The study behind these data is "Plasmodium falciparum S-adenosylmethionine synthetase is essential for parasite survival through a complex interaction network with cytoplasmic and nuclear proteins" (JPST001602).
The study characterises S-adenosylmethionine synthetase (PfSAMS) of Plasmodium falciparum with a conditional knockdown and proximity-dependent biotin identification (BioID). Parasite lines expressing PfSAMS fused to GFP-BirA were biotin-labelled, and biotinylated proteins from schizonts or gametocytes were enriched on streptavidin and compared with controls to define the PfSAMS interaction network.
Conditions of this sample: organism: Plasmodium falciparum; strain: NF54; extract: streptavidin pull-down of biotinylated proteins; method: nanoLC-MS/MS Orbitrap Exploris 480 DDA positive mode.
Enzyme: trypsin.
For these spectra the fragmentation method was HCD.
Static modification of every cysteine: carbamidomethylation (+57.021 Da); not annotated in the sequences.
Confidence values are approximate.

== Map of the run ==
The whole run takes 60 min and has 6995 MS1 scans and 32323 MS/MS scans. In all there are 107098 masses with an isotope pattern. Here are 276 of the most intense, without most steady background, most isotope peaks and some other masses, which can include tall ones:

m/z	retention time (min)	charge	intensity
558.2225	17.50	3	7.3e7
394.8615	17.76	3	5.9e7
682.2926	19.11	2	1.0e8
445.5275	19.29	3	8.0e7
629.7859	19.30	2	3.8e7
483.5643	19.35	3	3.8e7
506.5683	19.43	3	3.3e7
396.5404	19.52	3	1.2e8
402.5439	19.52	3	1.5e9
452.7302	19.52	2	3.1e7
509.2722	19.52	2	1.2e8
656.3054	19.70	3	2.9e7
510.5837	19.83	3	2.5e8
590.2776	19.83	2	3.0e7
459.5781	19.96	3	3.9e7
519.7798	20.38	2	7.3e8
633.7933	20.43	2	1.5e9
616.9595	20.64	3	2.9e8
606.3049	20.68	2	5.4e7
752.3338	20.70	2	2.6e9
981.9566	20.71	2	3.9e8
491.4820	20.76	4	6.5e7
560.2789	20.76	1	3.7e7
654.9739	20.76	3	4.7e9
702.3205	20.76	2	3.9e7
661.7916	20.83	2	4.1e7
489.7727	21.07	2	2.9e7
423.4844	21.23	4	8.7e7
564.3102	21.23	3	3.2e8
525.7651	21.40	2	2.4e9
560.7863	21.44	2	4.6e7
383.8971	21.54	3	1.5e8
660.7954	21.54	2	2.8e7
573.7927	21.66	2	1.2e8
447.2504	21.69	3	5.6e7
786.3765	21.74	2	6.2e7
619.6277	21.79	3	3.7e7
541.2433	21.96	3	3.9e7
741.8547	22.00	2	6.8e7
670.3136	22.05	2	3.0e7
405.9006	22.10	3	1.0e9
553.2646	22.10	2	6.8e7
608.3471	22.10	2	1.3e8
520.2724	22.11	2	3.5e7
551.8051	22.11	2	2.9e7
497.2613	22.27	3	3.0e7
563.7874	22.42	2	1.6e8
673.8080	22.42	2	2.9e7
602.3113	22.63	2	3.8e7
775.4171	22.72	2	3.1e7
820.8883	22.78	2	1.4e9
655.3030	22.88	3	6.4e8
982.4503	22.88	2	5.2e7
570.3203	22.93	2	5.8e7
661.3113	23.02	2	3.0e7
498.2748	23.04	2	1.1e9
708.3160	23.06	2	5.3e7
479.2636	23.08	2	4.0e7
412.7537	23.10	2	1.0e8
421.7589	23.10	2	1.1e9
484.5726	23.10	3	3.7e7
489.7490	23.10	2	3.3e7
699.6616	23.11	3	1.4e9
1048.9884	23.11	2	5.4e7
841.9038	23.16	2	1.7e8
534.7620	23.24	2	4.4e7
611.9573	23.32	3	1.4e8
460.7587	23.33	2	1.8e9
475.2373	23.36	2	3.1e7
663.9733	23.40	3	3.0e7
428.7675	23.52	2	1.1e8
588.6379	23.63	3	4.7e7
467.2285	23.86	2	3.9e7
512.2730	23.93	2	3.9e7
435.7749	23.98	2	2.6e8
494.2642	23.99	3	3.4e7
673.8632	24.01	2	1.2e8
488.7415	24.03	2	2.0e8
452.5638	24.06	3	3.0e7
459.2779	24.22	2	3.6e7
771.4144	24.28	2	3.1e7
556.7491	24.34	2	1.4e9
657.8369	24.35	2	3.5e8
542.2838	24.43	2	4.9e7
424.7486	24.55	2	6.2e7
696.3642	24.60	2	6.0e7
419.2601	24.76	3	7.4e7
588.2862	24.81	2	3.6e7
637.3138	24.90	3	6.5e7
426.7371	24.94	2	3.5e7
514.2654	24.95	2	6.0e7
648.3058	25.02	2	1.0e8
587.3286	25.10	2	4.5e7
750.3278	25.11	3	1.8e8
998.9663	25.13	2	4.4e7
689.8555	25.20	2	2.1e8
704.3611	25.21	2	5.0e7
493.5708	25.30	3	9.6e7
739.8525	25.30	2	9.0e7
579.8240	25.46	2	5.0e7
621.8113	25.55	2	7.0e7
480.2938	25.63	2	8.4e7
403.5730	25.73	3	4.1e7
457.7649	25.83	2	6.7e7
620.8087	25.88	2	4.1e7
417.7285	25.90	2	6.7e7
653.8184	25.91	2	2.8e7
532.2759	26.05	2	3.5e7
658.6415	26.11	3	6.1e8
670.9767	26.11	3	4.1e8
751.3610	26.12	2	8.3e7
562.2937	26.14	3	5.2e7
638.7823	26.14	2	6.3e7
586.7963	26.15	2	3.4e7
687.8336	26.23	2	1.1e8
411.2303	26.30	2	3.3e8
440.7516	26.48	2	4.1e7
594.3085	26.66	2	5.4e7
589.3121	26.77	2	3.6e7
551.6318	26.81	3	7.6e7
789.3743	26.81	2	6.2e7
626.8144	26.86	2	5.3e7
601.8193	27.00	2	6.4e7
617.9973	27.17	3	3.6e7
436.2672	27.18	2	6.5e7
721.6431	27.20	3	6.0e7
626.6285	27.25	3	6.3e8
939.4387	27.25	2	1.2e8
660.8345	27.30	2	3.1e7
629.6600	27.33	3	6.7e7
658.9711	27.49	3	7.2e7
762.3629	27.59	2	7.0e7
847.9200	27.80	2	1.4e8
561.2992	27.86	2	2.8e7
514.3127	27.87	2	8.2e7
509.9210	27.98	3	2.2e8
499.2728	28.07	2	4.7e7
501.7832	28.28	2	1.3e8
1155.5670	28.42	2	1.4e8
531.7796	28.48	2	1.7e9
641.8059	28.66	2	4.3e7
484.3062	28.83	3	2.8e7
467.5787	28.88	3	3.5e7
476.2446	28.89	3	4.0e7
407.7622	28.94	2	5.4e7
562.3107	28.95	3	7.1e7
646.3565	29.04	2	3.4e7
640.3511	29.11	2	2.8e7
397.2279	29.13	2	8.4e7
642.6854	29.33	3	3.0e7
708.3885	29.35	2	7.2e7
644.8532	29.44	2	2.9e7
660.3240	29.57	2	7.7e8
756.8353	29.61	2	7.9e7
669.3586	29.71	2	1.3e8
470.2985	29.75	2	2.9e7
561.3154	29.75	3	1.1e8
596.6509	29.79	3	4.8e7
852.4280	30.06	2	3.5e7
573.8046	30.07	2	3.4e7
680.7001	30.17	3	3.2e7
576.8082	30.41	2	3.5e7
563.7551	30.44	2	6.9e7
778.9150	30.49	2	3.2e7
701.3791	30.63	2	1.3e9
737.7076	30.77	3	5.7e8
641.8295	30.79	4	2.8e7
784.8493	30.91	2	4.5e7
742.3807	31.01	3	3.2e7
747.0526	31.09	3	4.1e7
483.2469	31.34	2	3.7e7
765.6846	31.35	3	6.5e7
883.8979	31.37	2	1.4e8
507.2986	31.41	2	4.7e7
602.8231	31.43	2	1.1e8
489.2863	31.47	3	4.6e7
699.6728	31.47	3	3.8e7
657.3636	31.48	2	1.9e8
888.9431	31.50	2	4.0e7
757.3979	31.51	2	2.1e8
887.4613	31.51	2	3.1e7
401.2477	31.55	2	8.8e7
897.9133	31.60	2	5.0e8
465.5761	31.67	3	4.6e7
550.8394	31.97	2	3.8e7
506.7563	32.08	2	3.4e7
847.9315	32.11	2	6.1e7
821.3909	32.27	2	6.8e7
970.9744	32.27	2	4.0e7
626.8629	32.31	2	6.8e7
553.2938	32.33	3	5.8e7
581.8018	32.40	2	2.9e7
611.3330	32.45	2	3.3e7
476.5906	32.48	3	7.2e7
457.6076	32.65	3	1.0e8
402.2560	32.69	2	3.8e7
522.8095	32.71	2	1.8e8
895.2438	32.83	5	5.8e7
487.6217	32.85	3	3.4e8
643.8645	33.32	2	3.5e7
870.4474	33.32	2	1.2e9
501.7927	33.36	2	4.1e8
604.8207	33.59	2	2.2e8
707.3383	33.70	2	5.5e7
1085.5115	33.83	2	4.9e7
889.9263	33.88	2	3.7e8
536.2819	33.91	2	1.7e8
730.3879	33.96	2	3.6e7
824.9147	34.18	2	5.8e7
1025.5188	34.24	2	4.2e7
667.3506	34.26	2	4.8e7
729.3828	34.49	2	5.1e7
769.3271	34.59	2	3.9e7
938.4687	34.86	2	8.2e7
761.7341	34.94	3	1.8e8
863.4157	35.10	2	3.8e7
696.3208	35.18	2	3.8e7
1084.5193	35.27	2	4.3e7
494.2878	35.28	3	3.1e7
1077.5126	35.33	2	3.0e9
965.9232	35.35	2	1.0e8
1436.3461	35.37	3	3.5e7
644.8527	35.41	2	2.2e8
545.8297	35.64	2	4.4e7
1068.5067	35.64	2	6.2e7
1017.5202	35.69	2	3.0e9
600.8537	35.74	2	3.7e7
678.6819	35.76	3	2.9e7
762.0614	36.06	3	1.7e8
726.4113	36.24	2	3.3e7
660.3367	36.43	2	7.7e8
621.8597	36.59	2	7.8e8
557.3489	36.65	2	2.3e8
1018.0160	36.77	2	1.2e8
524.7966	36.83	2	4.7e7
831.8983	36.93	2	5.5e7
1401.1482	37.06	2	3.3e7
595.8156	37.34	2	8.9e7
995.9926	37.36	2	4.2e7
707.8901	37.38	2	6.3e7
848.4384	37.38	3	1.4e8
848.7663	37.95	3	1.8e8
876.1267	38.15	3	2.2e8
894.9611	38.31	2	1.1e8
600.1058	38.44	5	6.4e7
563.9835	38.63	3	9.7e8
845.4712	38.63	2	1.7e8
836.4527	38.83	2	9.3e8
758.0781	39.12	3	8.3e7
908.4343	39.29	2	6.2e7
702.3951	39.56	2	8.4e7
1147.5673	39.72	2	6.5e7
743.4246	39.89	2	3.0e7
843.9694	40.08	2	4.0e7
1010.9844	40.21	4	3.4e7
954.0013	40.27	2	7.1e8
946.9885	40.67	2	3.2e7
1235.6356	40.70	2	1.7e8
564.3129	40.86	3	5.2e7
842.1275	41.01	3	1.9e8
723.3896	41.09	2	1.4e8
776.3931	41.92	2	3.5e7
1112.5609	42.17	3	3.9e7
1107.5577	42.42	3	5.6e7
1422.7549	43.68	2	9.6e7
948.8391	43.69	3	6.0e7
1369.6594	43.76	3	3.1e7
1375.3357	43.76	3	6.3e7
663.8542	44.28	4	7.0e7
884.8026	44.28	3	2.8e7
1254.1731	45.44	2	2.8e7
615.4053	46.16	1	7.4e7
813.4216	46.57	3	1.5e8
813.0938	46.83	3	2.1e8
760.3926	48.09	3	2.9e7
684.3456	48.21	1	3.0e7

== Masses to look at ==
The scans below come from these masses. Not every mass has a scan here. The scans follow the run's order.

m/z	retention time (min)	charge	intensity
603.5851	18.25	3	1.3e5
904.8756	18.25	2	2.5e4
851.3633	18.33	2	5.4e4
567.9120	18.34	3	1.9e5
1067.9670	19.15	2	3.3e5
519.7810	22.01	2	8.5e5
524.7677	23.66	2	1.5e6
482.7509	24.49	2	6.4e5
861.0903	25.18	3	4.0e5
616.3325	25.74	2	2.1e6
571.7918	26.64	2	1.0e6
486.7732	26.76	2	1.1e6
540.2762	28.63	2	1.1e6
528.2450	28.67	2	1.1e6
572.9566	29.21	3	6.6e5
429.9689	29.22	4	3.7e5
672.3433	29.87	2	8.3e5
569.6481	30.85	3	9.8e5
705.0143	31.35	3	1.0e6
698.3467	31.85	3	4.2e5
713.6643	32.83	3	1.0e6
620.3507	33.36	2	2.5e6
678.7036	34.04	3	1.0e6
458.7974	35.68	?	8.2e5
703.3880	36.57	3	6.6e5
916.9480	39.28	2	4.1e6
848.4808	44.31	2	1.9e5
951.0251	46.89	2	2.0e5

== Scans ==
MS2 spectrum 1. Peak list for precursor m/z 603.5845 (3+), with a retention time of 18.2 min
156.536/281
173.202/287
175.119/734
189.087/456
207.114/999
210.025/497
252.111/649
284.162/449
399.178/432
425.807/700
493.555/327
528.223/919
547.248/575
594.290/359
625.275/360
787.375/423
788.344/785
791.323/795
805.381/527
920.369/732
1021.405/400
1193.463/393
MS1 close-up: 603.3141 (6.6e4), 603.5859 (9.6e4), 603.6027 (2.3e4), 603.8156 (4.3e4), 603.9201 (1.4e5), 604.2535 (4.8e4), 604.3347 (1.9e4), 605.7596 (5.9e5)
Proposed peptide: NHFEPYTEDENEER
Probability: 99%
Fragment annotation:
175.119	y1 +R
547.248	y4 +NEE
791.323	y6 +DE
920.369	y7 +E
1021.405	y8 +T
252.111	b2 +NH
399.178	b3 +F
528.223	b4 +E
625.275	b5 +P
788.344	b6 +Y

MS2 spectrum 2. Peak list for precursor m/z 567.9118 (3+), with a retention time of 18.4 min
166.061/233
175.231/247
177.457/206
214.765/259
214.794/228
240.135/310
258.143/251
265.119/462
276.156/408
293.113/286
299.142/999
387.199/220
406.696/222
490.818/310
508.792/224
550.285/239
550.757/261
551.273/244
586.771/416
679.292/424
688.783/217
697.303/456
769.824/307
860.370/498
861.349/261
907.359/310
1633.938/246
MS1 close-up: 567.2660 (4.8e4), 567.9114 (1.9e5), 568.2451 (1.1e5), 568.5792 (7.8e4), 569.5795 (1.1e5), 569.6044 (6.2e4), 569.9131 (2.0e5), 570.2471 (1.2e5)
Proposed peptide: YYEEEKYYEEEK
Probability: 90%
Fragment annotation:
276.156	y2 +EK
697.303	y5 +YEE
860.370	y6 +Y
769.824	y11^2
258.143	y2-H2O
679.292	y5-H2O
299.142	a2

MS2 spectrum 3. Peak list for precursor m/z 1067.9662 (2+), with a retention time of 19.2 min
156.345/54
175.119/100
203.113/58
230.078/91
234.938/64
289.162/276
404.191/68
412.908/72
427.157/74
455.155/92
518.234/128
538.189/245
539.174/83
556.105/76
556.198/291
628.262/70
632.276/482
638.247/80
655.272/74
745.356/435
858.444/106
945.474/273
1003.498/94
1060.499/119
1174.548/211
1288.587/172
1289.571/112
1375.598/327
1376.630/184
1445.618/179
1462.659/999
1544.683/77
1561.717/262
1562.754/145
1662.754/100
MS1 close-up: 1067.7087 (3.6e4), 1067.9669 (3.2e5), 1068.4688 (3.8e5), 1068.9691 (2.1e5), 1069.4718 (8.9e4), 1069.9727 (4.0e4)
Proposed peptide: ENDNTVSSNNDSIINNDNR
Probability: 99%
Fragment annotation:
175.119	y1 +R
289.162	y2 +N
404.191	y3 +D
518.234	y4 +N
632.276	y5 +N
745.356	y6 +I
858.444	y7 +I
945.474	y8 +S
1060.499	y9 +D
1174.548	y10 +N
1288.587	y11 +N
1375.598	y12 +S
1462.659	y13 +S
1561.717	y14 +V
1662.754	y15 +T
1445.618	y13-NH3
1544.683	y14-NH3
455.155	b4-H2O
556.198	b5-H2O
655.272	b6-H2O
230.078	ND internal

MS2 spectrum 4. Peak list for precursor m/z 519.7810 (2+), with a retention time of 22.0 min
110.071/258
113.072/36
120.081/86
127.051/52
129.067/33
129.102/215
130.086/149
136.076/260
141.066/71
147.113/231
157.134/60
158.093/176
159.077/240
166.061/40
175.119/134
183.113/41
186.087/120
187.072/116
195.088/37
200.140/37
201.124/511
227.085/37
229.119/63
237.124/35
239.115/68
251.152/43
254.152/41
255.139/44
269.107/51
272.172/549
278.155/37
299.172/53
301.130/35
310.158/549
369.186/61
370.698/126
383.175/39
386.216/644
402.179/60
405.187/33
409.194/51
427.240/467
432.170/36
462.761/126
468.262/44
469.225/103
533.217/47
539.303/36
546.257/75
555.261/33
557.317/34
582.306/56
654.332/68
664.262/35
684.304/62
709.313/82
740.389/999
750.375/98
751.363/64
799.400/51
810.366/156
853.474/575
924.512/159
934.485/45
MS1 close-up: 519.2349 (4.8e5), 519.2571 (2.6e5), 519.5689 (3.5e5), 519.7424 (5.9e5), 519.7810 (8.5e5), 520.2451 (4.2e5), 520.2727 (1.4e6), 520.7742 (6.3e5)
Proposed peptide: ISGVCIHPR
Probability: 40%
Alternative assignments: anything else - 60%
Fragment annotation:
175.119	y1 +R
272.172	y2 +P
201.124	b2 +IS
158.093	y1-NH3
183.113	b2-H2O
110.071	immonium H

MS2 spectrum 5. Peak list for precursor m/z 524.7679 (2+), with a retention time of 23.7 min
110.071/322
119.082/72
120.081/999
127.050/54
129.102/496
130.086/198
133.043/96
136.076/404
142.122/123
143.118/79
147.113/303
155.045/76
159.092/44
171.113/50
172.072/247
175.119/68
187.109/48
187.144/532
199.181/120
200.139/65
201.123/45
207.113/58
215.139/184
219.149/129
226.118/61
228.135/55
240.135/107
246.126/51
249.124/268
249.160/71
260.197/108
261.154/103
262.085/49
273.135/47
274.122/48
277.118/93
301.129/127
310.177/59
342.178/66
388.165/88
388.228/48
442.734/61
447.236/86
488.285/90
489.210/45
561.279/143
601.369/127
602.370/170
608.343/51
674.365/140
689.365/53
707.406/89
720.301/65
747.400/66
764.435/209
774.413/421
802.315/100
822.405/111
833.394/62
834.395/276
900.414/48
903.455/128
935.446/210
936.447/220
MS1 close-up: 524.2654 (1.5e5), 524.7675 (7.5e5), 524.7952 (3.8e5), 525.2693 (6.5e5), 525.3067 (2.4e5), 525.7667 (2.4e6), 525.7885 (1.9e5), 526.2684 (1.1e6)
Proposed peptide: ITCLNWNK
Probability: 99%
Fragment annotation:
147.113	y1 +K
261.154	y2 +N
447.236	y3 +W
561.279	y4 +N
674.365	y5 +L
834.395	y6 +C
935.446	y7 +T
215.139	b2 +IT
129.102	y1-H2O
130.086	y1-NH3
187.144	a2
388.165	CLN internal
489.210	TCLN internal
133.043	immonium C(cam)
159.092	immonium W
936.447	y7 iso1

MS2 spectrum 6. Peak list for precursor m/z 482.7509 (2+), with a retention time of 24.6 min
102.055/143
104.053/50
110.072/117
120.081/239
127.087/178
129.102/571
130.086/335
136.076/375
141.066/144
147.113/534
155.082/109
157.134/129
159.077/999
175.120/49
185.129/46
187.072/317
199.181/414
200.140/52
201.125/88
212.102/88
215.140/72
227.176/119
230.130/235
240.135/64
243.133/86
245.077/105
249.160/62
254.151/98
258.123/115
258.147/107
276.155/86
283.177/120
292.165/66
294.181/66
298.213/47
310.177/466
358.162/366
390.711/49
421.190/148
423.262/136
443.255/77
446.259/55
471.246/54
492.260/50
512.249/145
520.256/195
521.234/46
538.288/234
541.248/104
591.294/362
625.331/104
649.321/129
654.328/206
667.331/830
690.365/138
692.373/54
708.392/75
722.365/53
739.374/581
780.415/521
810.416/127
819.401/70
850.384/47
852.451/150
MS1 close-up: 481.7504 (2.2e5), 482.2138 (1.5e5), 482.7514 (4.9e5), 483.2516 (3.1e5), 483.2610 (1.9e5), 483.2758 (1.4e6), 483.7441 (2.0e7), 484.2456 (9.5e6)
Proposed peptide: GPGVISCFK
Probability: 99%
Fragment annotation:
147.113	y1 +K
294.181	y2 +F
541.248	y4 +SC
654.328	y5 +I
810.416	y7 +GV
155.082	b2 +GP
212.102	b3 +G
129.102	y1-H2O
130.086	y1-NH3
127.087	a2
120.081	immonium F

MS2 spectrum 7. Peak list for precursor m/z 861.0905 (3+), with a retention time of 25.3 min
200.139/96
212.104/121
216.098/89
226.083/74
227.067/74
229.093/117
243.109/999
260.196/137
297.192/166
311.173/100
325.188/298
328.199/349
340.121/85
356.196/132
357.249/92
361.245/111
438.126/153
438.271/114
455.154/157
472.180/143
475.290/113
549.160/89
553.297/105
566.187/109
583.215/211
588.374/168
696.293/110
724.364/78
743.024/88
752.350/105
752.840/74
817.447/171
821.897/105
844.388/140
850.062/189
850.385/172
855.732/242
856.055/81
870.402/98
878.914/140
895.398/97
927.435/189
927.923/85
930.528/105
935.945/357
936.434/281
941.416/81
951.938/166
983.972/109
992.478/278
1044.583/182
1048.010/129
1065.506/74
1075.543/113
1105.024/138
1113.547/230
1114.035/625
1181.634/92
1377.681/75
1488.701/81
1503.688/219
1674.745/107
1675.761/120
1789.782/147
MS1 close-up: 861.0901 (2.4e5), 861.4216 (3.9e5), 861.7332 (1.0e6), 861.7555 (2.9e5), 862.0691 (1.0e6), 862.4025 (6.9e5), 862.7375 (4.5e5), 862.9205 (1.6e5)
Proposed peptide: AGNLPGGIINGNPSEDTNNLNDKEK
Probability: 60%
Alternative assignments: anything else - 40%
Fragment annotation:
1075.543	y9
1503.688	y13
752.350	y13^2
1674.745	y15 +GN
1113.547	y21^2
243.109	b3 +AGN
356.196	b4 +L
1105.024	y21-NH3^2
226.083	b3-NH3
1488.701	b16-H2O
328.199	a4
212.104	PGG internal
325.188	NLP internal
438.271	PGGII internal
1675.761	y15 iso1

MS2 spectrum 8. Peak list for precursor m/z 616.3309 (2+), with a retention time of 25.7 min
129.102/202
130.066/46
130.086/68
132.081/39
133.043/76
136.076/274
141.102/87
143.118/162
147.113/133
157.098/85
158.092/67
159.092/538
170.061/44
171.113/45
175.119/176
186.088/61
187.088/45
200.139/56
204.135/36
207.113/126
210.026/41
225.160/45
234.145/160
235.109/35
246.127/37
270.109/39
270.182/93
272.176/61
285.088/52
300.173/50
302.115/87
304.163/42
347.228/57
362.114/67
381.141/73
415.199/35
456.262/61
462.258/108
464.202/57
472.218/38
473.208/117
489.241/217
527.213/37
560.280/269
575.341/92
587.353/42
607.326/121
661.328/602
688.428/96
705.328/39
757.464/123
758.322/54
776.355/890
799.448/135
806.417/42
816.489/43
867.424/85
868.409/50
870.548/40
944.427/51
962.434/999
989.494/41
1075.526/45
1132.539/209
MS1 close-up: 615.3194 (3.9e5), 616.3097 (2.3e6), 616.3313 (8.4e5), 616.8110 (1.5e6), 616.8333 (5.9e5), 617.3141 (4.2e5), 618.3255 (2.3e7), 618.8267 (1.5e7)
Proposed peptide: QGTEQLIDISK
Probability: 99%
Fragment annotation:
147.113	y1 +K
234.145	y2 +S
347.228	y3 +I
462.258	y4 +D
575.341	y5 +I
688.428	y6 +L
816.489	y7 +Q
186.088	b2 +QG
129.102	y1-H2O
130.086	y1-NH3
270.109	b3-NH3
527.213	b5-NH3
867.424	b8-H2O
868.409	b8-NH3
158.092	a2
607.326	precursor-H2O^2

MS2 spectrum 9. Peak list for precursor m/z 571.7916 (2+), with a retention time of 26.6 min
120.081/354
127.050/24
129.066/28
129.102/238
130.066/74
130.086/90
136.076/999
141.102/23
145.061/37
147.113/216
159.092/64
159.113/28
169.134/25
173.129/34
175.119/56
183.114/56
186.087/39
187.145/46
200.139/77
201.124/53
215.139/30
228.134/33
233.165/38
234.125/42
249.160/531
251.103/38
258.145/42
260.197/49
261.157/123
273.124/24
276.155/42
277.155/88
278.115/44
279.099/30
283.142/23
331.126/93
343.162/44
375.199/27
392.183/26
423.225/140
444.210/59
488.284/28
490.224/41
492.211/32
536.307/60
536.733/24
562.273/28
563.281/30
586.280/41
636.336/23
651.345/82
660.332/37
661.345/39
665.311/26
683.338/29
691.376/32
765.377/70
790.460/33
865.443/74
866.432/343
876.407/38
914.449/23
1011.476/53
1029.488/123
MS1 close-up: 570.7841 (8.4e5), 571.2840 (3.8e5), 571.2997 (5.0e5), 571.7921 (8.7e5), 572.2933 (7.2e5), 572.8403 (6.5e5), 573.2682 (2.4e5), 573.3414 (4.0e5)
Proposed peptide: IYTNDIFEK
Probability: 99%
Fragment annotation:
147.113	y1 +K
276.155	y2 +E
423.225	y3 +F
536.307	y4 +I
765.377	y6 +ND
866.432	y7 +T
1029.488	y8 +Y
277.155	b2 +IY
129.102	y1-H2O
130.086	y1-NH3
258.145	y2-H2O
1011.476	y8-H2O
249.160	a2
563.281	precursor-NH3^2
331.126	TND internal
343.162	NDI internal
444.210	TNDI internal
120.081	immonium F
136.076	immonium Y
Another precursor seems to contribute: YLDVYNINK/2 at m/z 571.30, with y2 261.157, b3 392.183, y4 488.284, y5 651.345, y7 865.443

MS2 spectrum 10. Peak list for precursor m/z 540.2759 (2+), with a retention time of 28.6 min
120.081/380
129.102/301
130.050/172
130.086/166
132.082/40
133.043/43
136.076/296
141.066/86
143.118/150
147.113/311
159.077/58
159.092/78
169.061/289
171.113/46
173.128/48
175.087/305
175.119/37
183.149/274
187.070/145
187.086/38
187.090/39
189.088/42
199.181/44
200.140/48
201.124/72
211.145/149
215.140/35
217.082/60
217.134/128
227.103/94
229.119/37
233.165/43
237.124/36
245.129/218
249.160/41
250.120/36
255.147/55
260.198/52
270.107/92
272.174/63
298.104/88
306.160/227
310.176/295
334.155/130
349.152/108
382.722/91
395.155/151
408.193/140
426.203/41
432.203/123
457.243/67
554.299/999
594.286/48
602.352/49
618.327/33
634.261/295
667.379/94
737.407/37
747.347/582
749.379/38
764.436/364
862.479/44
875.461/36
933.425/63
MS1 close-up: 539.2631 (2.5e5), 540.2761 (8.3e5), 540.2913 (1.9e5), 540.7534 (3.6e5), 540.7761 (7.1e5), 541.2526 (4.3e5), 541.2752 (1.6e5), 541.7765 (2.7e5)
Proposed peptide: EGEPLPFYK
Probability: 99%
Fragment annotation:
147.113	y1 +K
310.176	y2 +Y
457.243	y3 +F
554.299	y4 +P
667.379	y5 +L
764.436	y6 +P
382.722	y6^2
187.070	b2 +EG
933.425	b8
129.102	y1-H2O
130.086	y1-NH3
875.461	y7-H2O
169.061	b2-H2O
298.104	b3-H2O
395.155	b4-H2O
159.077	a2
183.149	PL-CO internal
211.145	PL internal
217.134	PF-CO internal
227.103	EP internal
245.129	PF internal
408.193	PFY internal
618.327	PLPFY internal
120.081	immonium F
136.076	immonium Y

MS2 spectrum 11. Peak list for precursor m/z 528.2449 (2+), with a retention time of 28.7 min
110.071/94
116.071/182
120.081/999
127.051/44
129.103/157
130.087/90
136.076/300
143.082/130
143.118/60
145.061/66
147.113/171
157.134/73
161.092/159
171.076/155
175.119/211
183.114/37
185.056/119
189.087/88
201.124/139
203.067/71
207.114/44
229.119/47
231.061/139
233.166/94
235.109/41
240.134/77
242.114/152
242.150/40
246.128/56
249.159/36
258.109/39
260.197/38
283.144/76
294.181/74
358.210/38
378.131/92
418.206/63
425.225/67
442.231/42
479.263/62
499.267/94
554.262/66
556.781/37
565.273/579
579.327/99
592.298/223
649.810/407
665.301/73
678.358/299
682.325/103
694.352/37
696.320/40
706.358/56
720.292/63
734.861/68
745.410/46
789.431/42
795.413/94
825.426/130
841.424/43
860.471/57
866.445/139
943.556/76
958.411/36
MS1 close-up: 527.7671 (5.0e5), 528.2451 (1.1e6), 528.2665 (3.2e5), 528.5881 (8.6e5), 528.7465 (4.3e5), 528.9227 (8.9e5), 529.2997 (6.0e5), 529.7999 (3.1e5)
Proposed peptide: DDFIFNER
Probability: 99%
Fragment annotation:
175.119	y1 +R
418.206	y3 +NE
565.273	y4 +F
283.144	y4^2
678.358	y5 +I
825.426	y6 +F
231.061	b2 +DD
378.131	b3 +F
203.067	a2
120.081	immonium F

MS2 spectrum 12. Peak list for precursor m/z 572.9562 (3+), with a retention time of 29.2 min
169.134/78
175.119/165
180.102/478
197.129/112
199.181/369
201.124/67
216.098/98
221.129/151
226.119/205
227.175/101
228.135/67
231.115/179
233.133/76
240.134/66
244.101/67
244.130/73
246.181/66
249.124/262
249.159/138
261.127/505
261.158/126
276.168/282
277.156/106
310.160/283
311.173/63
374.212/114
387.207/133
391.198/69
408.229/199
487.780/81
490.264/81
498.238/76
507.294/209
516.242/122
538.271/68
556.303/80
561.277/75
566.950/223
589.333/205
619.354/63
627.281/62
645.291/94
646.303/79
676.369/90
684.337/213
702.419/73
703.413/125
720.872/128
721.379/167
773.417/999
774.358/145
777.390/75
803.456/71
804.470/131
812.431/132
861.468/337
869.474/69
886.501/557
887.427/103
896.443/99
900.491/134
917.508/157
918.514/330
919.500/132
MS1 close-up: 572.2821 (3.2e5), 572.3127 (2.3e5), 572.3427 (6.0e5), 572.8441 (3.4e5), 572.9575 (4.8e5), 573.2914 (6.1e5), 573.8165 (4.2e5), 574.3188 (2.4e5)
Proposed peptide: EFKEEELKEFFNK
Probability: 90%
Fragment annotation:
261.158	y2 +NK
408.229	y3 +F
684.337	y5 +EF
812.431	y6 +K
720.872	y11^2
244.130	y2-NH3
391.198	y3-NH3
538.271	y4-NH3
387.207	b3-H2O
516.242	b4-H2O
645.291	b5-H2O
249.124	a2
566.950	precursor-H2O^3
721.379	y11^2 iso1
Another precursor seems to contribute: LLNTIVEVSR/2 at m/z 572.34, with y1 175.119, b2 227.175, y4 490.264, y5 589.333, y6 702.419, y8 917.508

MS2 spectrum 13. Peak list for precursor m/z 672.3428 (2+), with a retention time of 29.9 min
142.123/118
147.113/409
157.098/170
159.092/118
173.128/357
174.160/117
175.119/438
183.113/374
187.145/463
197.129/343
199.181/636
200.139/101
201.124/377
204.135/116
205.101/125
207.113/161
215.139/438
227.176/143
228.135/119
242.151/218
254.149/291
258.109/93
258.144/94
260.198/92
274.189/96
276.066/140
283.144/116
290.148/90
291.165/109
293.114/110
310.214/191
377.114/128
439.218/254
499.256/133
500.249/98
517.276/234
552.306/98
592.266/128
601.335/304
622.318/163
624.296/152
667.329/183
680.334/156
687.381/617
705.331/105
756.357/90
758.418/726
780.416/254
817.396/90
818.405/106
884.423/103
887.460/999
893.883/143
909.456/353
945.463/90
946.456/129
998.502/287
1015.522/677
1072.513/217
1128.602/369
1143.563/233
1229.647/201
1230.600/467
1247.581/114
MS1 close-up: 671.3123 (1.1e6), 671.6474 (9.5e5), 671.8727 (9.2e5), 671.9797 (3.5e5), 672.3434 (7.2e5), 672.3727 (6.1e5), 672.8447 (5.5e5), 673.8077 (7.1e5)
Proposed peptide: ISAYELDIYEK
Probability: 99%
Fragment annotation:
147.113	y1 +K
439.218	y3 +YE
552.306	y4 +I
667.329	y5 +D
780.416	y6 +L
909.456	y7 +E
1072.513	y8 +Y
1143.563	y9 +A
1230.600	y10 +S
201.124	b2 +IS
258.144	y2-H2O
183.113	b2-H2O
254.149	b3-H2O
887.460	b8-H2O
173.128	a2

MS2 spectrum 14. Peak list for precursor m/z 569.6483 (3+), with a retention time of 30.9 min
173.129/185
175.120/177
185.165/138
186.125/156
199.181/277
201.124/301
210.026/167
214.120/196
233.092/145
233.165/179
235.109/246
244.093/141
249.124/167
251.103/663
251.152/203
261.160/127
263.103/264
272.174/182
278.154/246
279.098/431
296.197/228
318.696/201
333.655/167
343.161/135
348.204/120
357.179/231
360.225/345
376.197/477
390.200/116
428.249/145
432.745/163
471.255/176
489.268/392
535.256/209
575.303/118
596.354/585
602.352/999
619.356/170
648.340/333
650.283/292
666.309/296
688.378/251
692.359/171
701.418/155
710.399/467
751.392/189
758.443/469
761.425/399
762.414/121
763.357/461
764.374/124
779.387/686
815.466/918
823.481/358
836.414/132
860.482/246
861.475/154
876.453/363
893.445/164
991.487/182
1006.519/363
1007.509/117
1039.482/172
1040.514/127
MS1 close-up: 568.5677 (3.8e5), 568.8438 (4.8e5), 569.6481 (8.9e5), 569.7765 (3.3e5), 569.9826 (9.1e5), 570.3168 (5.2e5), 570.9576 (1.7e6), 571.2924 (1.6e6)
Proposed peptide: LPIHSACLGGVLENVK
Probability: 99%
Fragment annotation:
360.225	y3 +NVK
489.268	y4 +E
602.352	y5 +L
701.418	y6 +V
758.443	y7 +G
815.466	y8 +G
692.359	y13^2
619.356	b6
779.387	b7 +C
390.200	b7^2
1006.519	b10 +LGG
471.255	y4-H2O
751.392	a7
214.120	GGV internal
343.161	ENV internal
348.204	PIH internal
357.179	LEN internal

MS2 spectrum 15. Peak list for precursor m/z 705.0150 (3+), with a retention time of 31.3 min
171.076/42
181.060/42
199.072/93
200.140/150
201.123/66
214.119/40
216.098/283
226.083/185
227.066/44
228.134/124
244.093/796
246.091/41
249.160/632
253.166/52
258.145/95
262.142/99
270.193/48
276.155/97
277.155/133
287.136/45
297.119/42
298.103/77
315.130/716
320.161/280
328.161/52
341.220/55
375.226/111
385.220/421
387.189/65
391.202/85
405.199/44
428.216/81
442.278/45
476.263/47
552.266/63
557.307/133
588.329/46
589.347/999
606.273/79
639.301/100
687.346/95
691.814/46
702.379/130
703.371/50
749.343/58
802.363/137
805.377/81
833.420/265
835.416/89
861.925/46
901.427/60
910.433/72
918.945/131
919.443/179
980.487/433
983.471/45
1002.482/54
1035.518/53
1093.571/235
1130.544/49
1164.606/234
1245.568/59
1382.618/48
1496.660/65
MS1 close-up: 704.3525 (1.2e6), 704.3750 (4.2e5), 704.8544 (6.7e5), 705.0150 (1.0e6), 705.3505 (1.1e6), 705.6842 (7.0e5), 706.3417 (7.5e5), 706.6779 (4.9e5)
Proposed peptide: YINILNHDQTVYSFEEK
Probability: 99%
Fragment annotation:
276.155	y2 +EK
405.199	y3 +E
552.266	y4 +F
639.301	y5 +S
802.363	y6 +Y
901.427	y7 +V
1002.482	y8 +T
1130.544	y9 +Q
1245.568	y10 +D
1382.618	y11 +H
691.814	y11^2
1496.660	y12 +N
805.377	y13^2 +L
861.925	y14^2 +I
918.945	y15^2 +N
277.155	b2 +YI
391.202	b3 +N
919.443	b15^2
258.145	y2-H2O
387.189	y3-H2O
910.433	b15-H2O^2
249.160	a2
341.220	INI internal
Another precursor seems to contribute: NEALFMNNVIDK/2 at m/z 704.35, with b2 244.093, y2 262.142, b3 315.130, y3 375.226, b4 428.216, y6 702.379, y7 833.420, y8 980.487, y9 1093.571, y10 1164.606

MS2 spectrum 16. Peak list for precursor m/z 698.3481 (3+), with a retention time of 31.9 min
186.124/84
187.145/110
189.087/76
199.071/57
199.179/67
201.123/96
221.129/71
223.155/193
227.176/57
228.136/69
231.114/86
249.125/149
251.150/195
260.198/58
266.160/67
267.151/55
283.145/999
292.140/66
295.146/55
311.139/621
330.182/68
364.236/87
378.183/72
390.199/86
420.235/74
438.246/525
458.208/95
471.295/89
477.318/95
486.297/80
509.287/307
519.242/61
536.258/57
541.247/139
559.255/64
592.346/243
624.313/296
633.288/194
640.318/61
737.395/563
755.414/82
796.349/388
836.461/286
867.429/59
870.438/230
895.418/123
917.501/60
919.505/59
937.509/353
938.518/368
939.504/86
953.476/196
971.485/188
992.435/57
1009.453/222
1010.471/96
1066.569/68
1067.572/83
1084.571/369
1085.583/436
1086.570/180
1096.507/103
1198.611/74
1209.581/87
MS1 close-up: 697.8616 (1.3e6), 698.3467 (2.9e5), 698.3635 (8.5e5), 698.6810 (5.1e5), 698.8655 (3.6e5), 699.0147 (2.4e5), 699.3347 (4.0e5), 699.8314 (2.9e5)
Proposed peptide: HILLDYDTLNVYNENEK
Probability: 99%
Fragment annotation:
390.199	y3 +NEK
519.242	y4 +E
633.288	y5 +N
796.349	y6 +Y
895.418	y7 +V
1009.453	y8 +N
251.150	b2 +HI
364.236	b3 +L
477.318	b4 +L
592.346	b5 +D
755.414	b6 +Y
870.438	b7 +D
971.485	b8 +T
1084.571	b9 +L
1198.611	b10 +N
992.435	y8-NH3
737.395	b6-H2O
953.476	b8-H2O
223.155	a2
1085.583	b9 iso1
Another precursor seems to contribute: YFFTVIDAPGHK/2 at m/z 697.86, with b2 311.139, y4 438.246, b3 458.208, y5 509.287, b4 559.255, y6 624.313, y8 836.461, y9 937.509

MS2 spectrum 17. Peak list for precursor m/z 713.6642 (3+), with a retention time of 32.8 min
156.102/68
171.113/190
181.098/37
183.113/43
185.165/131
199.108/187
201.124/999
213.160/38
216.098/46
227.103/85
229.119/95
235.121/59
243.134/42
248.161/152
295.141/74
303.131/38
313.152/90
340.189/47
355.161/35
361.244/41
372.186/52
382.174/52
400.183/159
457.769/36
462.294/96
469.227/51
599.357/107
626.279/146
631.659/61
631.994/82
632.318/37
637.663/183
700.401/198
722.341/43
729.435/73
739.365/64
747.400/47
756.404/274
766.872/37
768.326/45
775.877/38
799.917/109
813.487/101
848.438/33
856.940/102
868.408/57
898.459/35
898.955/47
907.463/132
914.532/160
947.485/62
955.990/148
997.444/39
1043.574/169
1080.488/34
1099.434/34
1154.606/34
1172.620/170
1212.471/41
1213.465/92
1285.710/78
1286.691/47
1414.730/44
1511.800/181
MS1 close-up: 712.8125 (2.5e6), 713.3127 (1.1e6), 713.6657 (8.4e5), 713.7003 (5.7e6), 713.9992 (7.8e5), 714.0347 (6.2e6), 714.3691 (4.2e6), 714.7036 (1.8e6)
Proposed peptide: HPSFPSDMSTCYPQMILK
Probability: 60%
Alternative assignments: anything else - 40%
Fragment annotation:
729.435	y6
235.121	b2 +HP
469.227	b4 +SF
768.326	b7 +PSD
Another precursor seems to contribute: DIPTNSPELEETLTHTITK/3 at m/z 713.70, with b2 229.119, y2 248.161, y3 361.244, y4 462.294, y6 700.401, y7 813.487, y8 914.532, y9 1043.574, y10 1172.620, y13 1511.800

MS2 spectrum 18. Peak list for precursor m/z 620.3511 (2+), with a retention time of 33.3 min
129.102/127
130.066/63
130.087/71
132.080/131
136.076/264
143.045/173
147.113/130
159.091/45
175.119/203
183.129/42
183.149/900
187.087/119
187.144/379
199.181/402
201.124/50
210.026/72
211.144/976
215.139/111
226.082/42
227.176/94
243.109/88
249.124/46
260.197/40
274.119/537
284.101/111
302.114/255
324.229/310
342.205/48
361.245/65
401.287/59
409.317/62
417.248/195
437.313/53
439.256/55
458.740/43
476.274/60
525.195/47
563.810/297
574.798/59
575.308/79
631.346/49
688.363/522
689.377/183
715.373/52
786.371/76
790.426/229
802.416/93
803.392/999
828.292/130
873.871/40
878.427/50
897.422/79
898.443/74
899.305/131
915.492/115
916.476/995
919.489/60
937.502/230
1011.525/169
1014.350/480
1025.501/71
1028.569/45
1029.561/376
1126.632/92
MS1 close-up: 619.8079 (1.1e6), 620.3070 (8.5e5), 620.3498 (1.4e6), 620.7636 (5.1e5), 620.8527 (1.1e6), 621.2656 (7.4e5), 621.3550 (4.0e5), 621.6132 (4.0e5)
Proposed peptide: LPIIN[Deamidated]GVDLER
Probability: 99%
Fragment annotation:
175.119	y1 +R
417.248	y3 +LE
631.346	y5 +VD
688.363	y6 +G
803.392	y7 +N[Deamidated]
916.476	y8 +I
458.740	y8^2
1029.561	y9 +I
563.810	y10^2 +P
211.144	b2 +LP
324.229	b3 +I
437.313	b4 +I
786.371	y7-NH3
183.149	a2
409.317	a4
199.181	II-CO internal
227.176	II internal
342.205	IIN[Deamidated] internal
439.256	PIIN[Deamidated] internal

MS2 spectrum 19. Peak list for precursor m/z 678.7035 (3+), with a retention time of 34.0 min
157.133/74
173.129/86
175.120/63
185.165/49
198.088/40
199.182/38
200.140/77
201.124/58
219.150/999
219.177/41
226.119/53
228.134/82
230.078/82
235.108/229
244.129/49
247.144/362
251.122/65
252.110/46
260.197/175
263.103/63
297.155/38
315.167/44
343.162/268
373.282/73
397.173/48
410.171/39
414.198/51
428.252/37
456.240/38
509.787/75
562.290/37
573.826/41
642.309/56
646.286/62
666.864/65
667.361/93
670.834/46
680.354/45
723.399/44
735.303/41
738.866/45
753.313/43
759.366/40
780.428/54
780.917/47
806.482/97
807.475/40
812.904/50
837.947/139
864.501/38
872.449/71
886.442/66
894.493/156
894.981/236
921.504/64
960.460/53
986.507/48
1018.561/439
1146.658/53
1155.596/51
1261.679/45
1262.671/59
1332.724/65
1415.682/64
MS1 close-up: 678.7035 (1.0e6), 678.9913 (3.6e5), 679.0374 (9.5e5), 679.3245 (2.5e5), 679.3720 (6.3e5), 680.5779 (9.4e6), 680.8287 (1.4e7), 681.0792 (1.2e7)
Proposed peptide: FVIDNLADKPN[Deamidated]GNYVILK
Probability: 90%
Alternative assignments: FVIDNLADKPNGN[Deamidated]YVILK - 5%
Fragment annotation for the leading candidate:
260.197	y2 +LK
373.282	y3 +I
806.482	y7
921.504	y8 +N[Deamidated]
1018.561	y9 +P
509.787	y9^2
1146.658	y10 +K
573.826	y10^2
1261.679	y11 +D
1332.724	y12 +A
666.864	y12^2
723.399	y13^2 +L
780.428	y14^2 +N
837.947	y15^2 +D
894.493	y16^2 +I
247.144	b2 +FV
219.150	a2
200.140	NL-CO internal
228.134	NL internal
230.078	DN internal
244.129	DK internal
315.167	ADK internal
343.162	IDN internal
414.198	DNLA internal
428.252	LADK internal
646.286	PN[Deamidated]GNYV internal
667.361	y12^2 iso1

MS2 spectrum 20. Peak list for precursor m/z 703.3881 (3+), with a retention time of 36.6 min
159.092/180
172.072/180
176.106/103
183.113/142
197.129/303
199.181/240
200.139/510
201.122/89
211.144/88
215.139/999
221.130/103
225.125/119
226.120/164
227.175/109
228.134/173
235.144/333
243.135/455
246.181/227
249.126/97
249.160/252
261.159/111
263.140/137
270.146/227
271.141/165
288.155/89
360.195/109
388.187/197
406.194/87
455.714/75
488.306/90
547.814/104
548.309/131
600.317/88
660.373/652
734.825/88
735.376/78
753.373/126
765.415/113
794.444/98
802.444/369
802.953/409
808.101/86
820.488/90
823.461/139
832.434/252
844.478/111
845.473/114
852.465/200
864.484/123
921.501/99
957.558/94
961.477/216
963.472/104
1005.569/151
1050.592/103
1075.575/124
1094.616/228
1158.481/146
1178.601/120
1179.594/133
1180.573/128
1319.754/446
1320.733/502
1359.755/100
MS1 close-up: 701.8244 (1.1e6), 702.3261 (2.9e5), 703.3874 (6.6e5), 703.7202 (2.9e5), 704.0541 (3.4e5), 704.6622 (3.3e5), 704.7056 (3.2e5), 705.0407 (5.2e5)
Proposed peptide: ELYVGNIPQHIDIQEIVK
Probability: 99%
Fragment annotation:
246.181	y2 +VK
488.306	y4 +EI
844.478	y7 +DIQ
957.558	y8 +I
1094.616	y9 +H
547.814	y9^2
1319.754	y11 +PQ
660.373	y11^2
802.444	y14^2 +GNI
243.135	b2 +EL
406.194	b3 +Y
765.415	y13-NH3^2
225.125	b2-H2O
388.187	b3-H2O
215.139	a2
271.141	VGN internal
802.953	y14^2 iso1
845.473	y7 iso1

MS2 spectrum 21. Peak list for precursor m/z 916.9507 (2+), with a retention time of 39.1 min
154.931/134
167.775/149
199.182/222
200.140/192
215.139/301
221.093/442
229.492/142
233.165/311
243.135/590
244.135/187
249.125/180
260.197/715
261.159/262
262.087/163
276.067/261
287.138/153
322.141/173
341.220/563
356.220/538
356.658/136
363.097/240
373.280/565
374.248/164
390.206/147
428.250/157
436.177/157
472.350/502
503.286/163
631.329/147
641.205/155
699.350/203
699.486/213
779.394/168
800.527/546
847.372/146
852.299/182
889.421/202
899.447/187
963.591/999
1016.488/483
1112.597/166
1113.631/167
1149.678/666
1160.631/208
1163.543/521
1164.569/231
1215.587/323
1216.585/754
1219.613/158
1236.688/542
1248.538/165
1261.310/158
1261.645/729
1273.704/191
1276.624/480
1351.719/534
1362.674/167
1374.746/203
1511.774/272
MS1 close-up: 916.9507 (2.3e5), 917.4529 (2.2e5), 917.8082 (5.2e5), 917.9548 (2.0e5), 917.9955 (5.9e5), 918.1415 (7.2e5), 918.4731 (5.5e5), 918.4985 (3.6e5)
Proposed peptide: YGTCDSWYTNIVLLK
Probability: 99%
Fragment annotation:
260.197	y2 +LK
373.280	y3 +L
472.350	y4 +V
699.486	y6 +NI
800.527	y7 +T
963.591	y8 +Y
1149.678	y9 +W
1236.688	y10 +S
1351.719	y11 +D
1511.774	y12 +C
221.093	b2 +YG
322.141	b3 +T
852.299	b7-H2O
363.097	CDS internal
428.250	TNIV internal
Another precursor seems to contribute: RIDFSPNGEFLITPSGIQFEQVEK/3 at m/z 917.81, with y4 503.286, y6 779.394, b9 1016.488, y11 1261.645

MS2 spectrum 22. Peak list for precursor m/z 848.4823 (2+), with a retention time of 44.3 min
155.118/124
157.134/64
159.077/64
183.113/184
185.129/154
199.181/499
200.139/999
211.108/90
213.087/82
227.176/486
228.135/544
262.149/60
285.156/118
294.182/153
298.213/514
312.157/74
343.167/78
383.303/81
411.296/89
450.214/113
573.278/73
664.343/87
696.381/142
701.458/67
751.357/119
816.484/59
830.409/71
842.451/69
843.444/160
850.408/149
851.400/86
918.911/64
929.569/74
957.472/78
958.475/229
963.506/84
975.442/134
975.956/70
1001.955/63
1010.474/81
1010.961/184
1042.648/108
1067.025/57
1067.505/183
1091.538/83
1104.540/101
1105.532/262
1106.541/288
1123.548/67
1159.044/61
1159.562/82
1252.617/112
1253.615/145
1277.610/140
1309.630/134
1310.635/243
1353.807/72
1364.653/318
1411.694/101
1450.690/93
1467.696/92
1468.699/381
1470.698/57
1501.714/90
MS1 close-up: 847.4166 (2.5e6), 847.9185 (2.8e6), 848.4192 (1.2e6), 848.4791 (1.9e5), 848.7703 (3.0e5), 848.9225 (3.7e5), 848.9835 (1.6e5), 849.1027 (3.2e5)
Proposed peptide: LNDPDVIIDTINLIK
Probability: 90%
Fragment annotation:
701.458	y6
816.484	y7 +D
929.569	y8 +I
1042.648	y9 +I
1353.807	y12 +PDV
228.135	b2 +LN
211.108	b2-NH3
200.139	a2
312.157	PDV internal

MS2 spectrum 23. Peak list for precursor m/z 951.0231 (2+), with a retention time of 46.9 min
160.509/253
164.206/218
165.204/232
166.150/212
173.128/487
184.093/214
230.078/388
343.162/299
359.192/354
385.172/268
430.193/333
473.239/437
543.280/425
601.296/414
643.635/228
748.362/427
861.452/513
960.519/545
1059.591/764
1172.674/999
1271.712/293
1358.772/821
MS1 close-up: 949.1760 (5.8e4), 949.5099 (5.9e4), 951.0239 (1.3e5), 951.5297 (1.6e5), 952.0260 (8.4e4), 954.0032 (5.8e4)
Proposed peptide: SLDNLSVLVVIFQNPDK
Probability: 99%
Fragment annotation:
359.192	y3 +PDK
473.239	y4 +N
601.296	y5 +Q
748.362	y6 +F
861.452	y7 +I
960.519	y8 +V
1059.591	y9 +V
1172.674	y10 +L
1358.772	y12 +SV
430.193	b4
543.280	b5 +L
173.128	a2
230.078	DN internal
343.162	LDN internal

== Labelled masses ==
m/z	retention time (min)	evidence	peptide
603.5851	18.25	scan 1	NHFEPYTEDENEER
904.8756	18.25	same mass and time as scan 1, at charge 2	NHFEPYTEDENEER
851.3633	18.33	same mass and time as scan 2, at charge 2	YYEEEKYYEEEK
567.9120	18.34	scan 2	YYEEEKYYEEEK
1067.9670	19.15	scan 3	ENDNTVSSNNDSIINNDNR
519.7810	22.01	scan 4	ISGVCIHPR (only a guess)
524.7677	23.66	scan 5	ITCLNWNK
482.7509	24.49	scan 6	GPGVISCFK
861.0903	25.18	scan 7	AGNLPGGIINGNPSEDTNNLNDKEK (uncertain)
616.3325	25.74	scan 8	QGTEQLIDISK
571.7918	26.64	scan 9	IYTNDIFEK
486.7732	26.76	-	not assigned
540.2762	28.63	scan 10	EGEPLPFYK
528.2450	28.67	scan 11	DDFIFNER
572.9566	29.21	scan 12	EFKEEELKEFFNK
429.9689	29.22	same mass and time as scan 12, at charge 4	EFKEEELKEFFNK
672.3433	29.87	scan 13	ISAYELDIYEK
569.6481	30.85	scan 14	LPIHSACLGGVLENVK
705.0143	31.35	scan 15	YINILNHDQTVYSFEEK
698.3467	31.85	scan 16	HILLDYDTLNVYNENEK
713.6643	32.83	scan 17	HPSFPSDMSTCYPQMILK (uncertain)
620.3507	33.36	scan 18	LPIIN[Deamidated]GVDLER
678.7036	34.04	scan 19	FVIDNLADKPN[Deamidated]GNYVILK (site uncertain)
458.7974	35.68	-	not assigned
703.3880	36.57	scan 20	ELYVGNIPQHIDIQEIVK
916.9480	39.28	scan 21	YGTCDSWYTNIVLLK
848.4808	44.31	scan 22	LNDPDVIIDTINLIK
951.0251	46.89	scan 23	SLDNLSVLVVIFQNPDK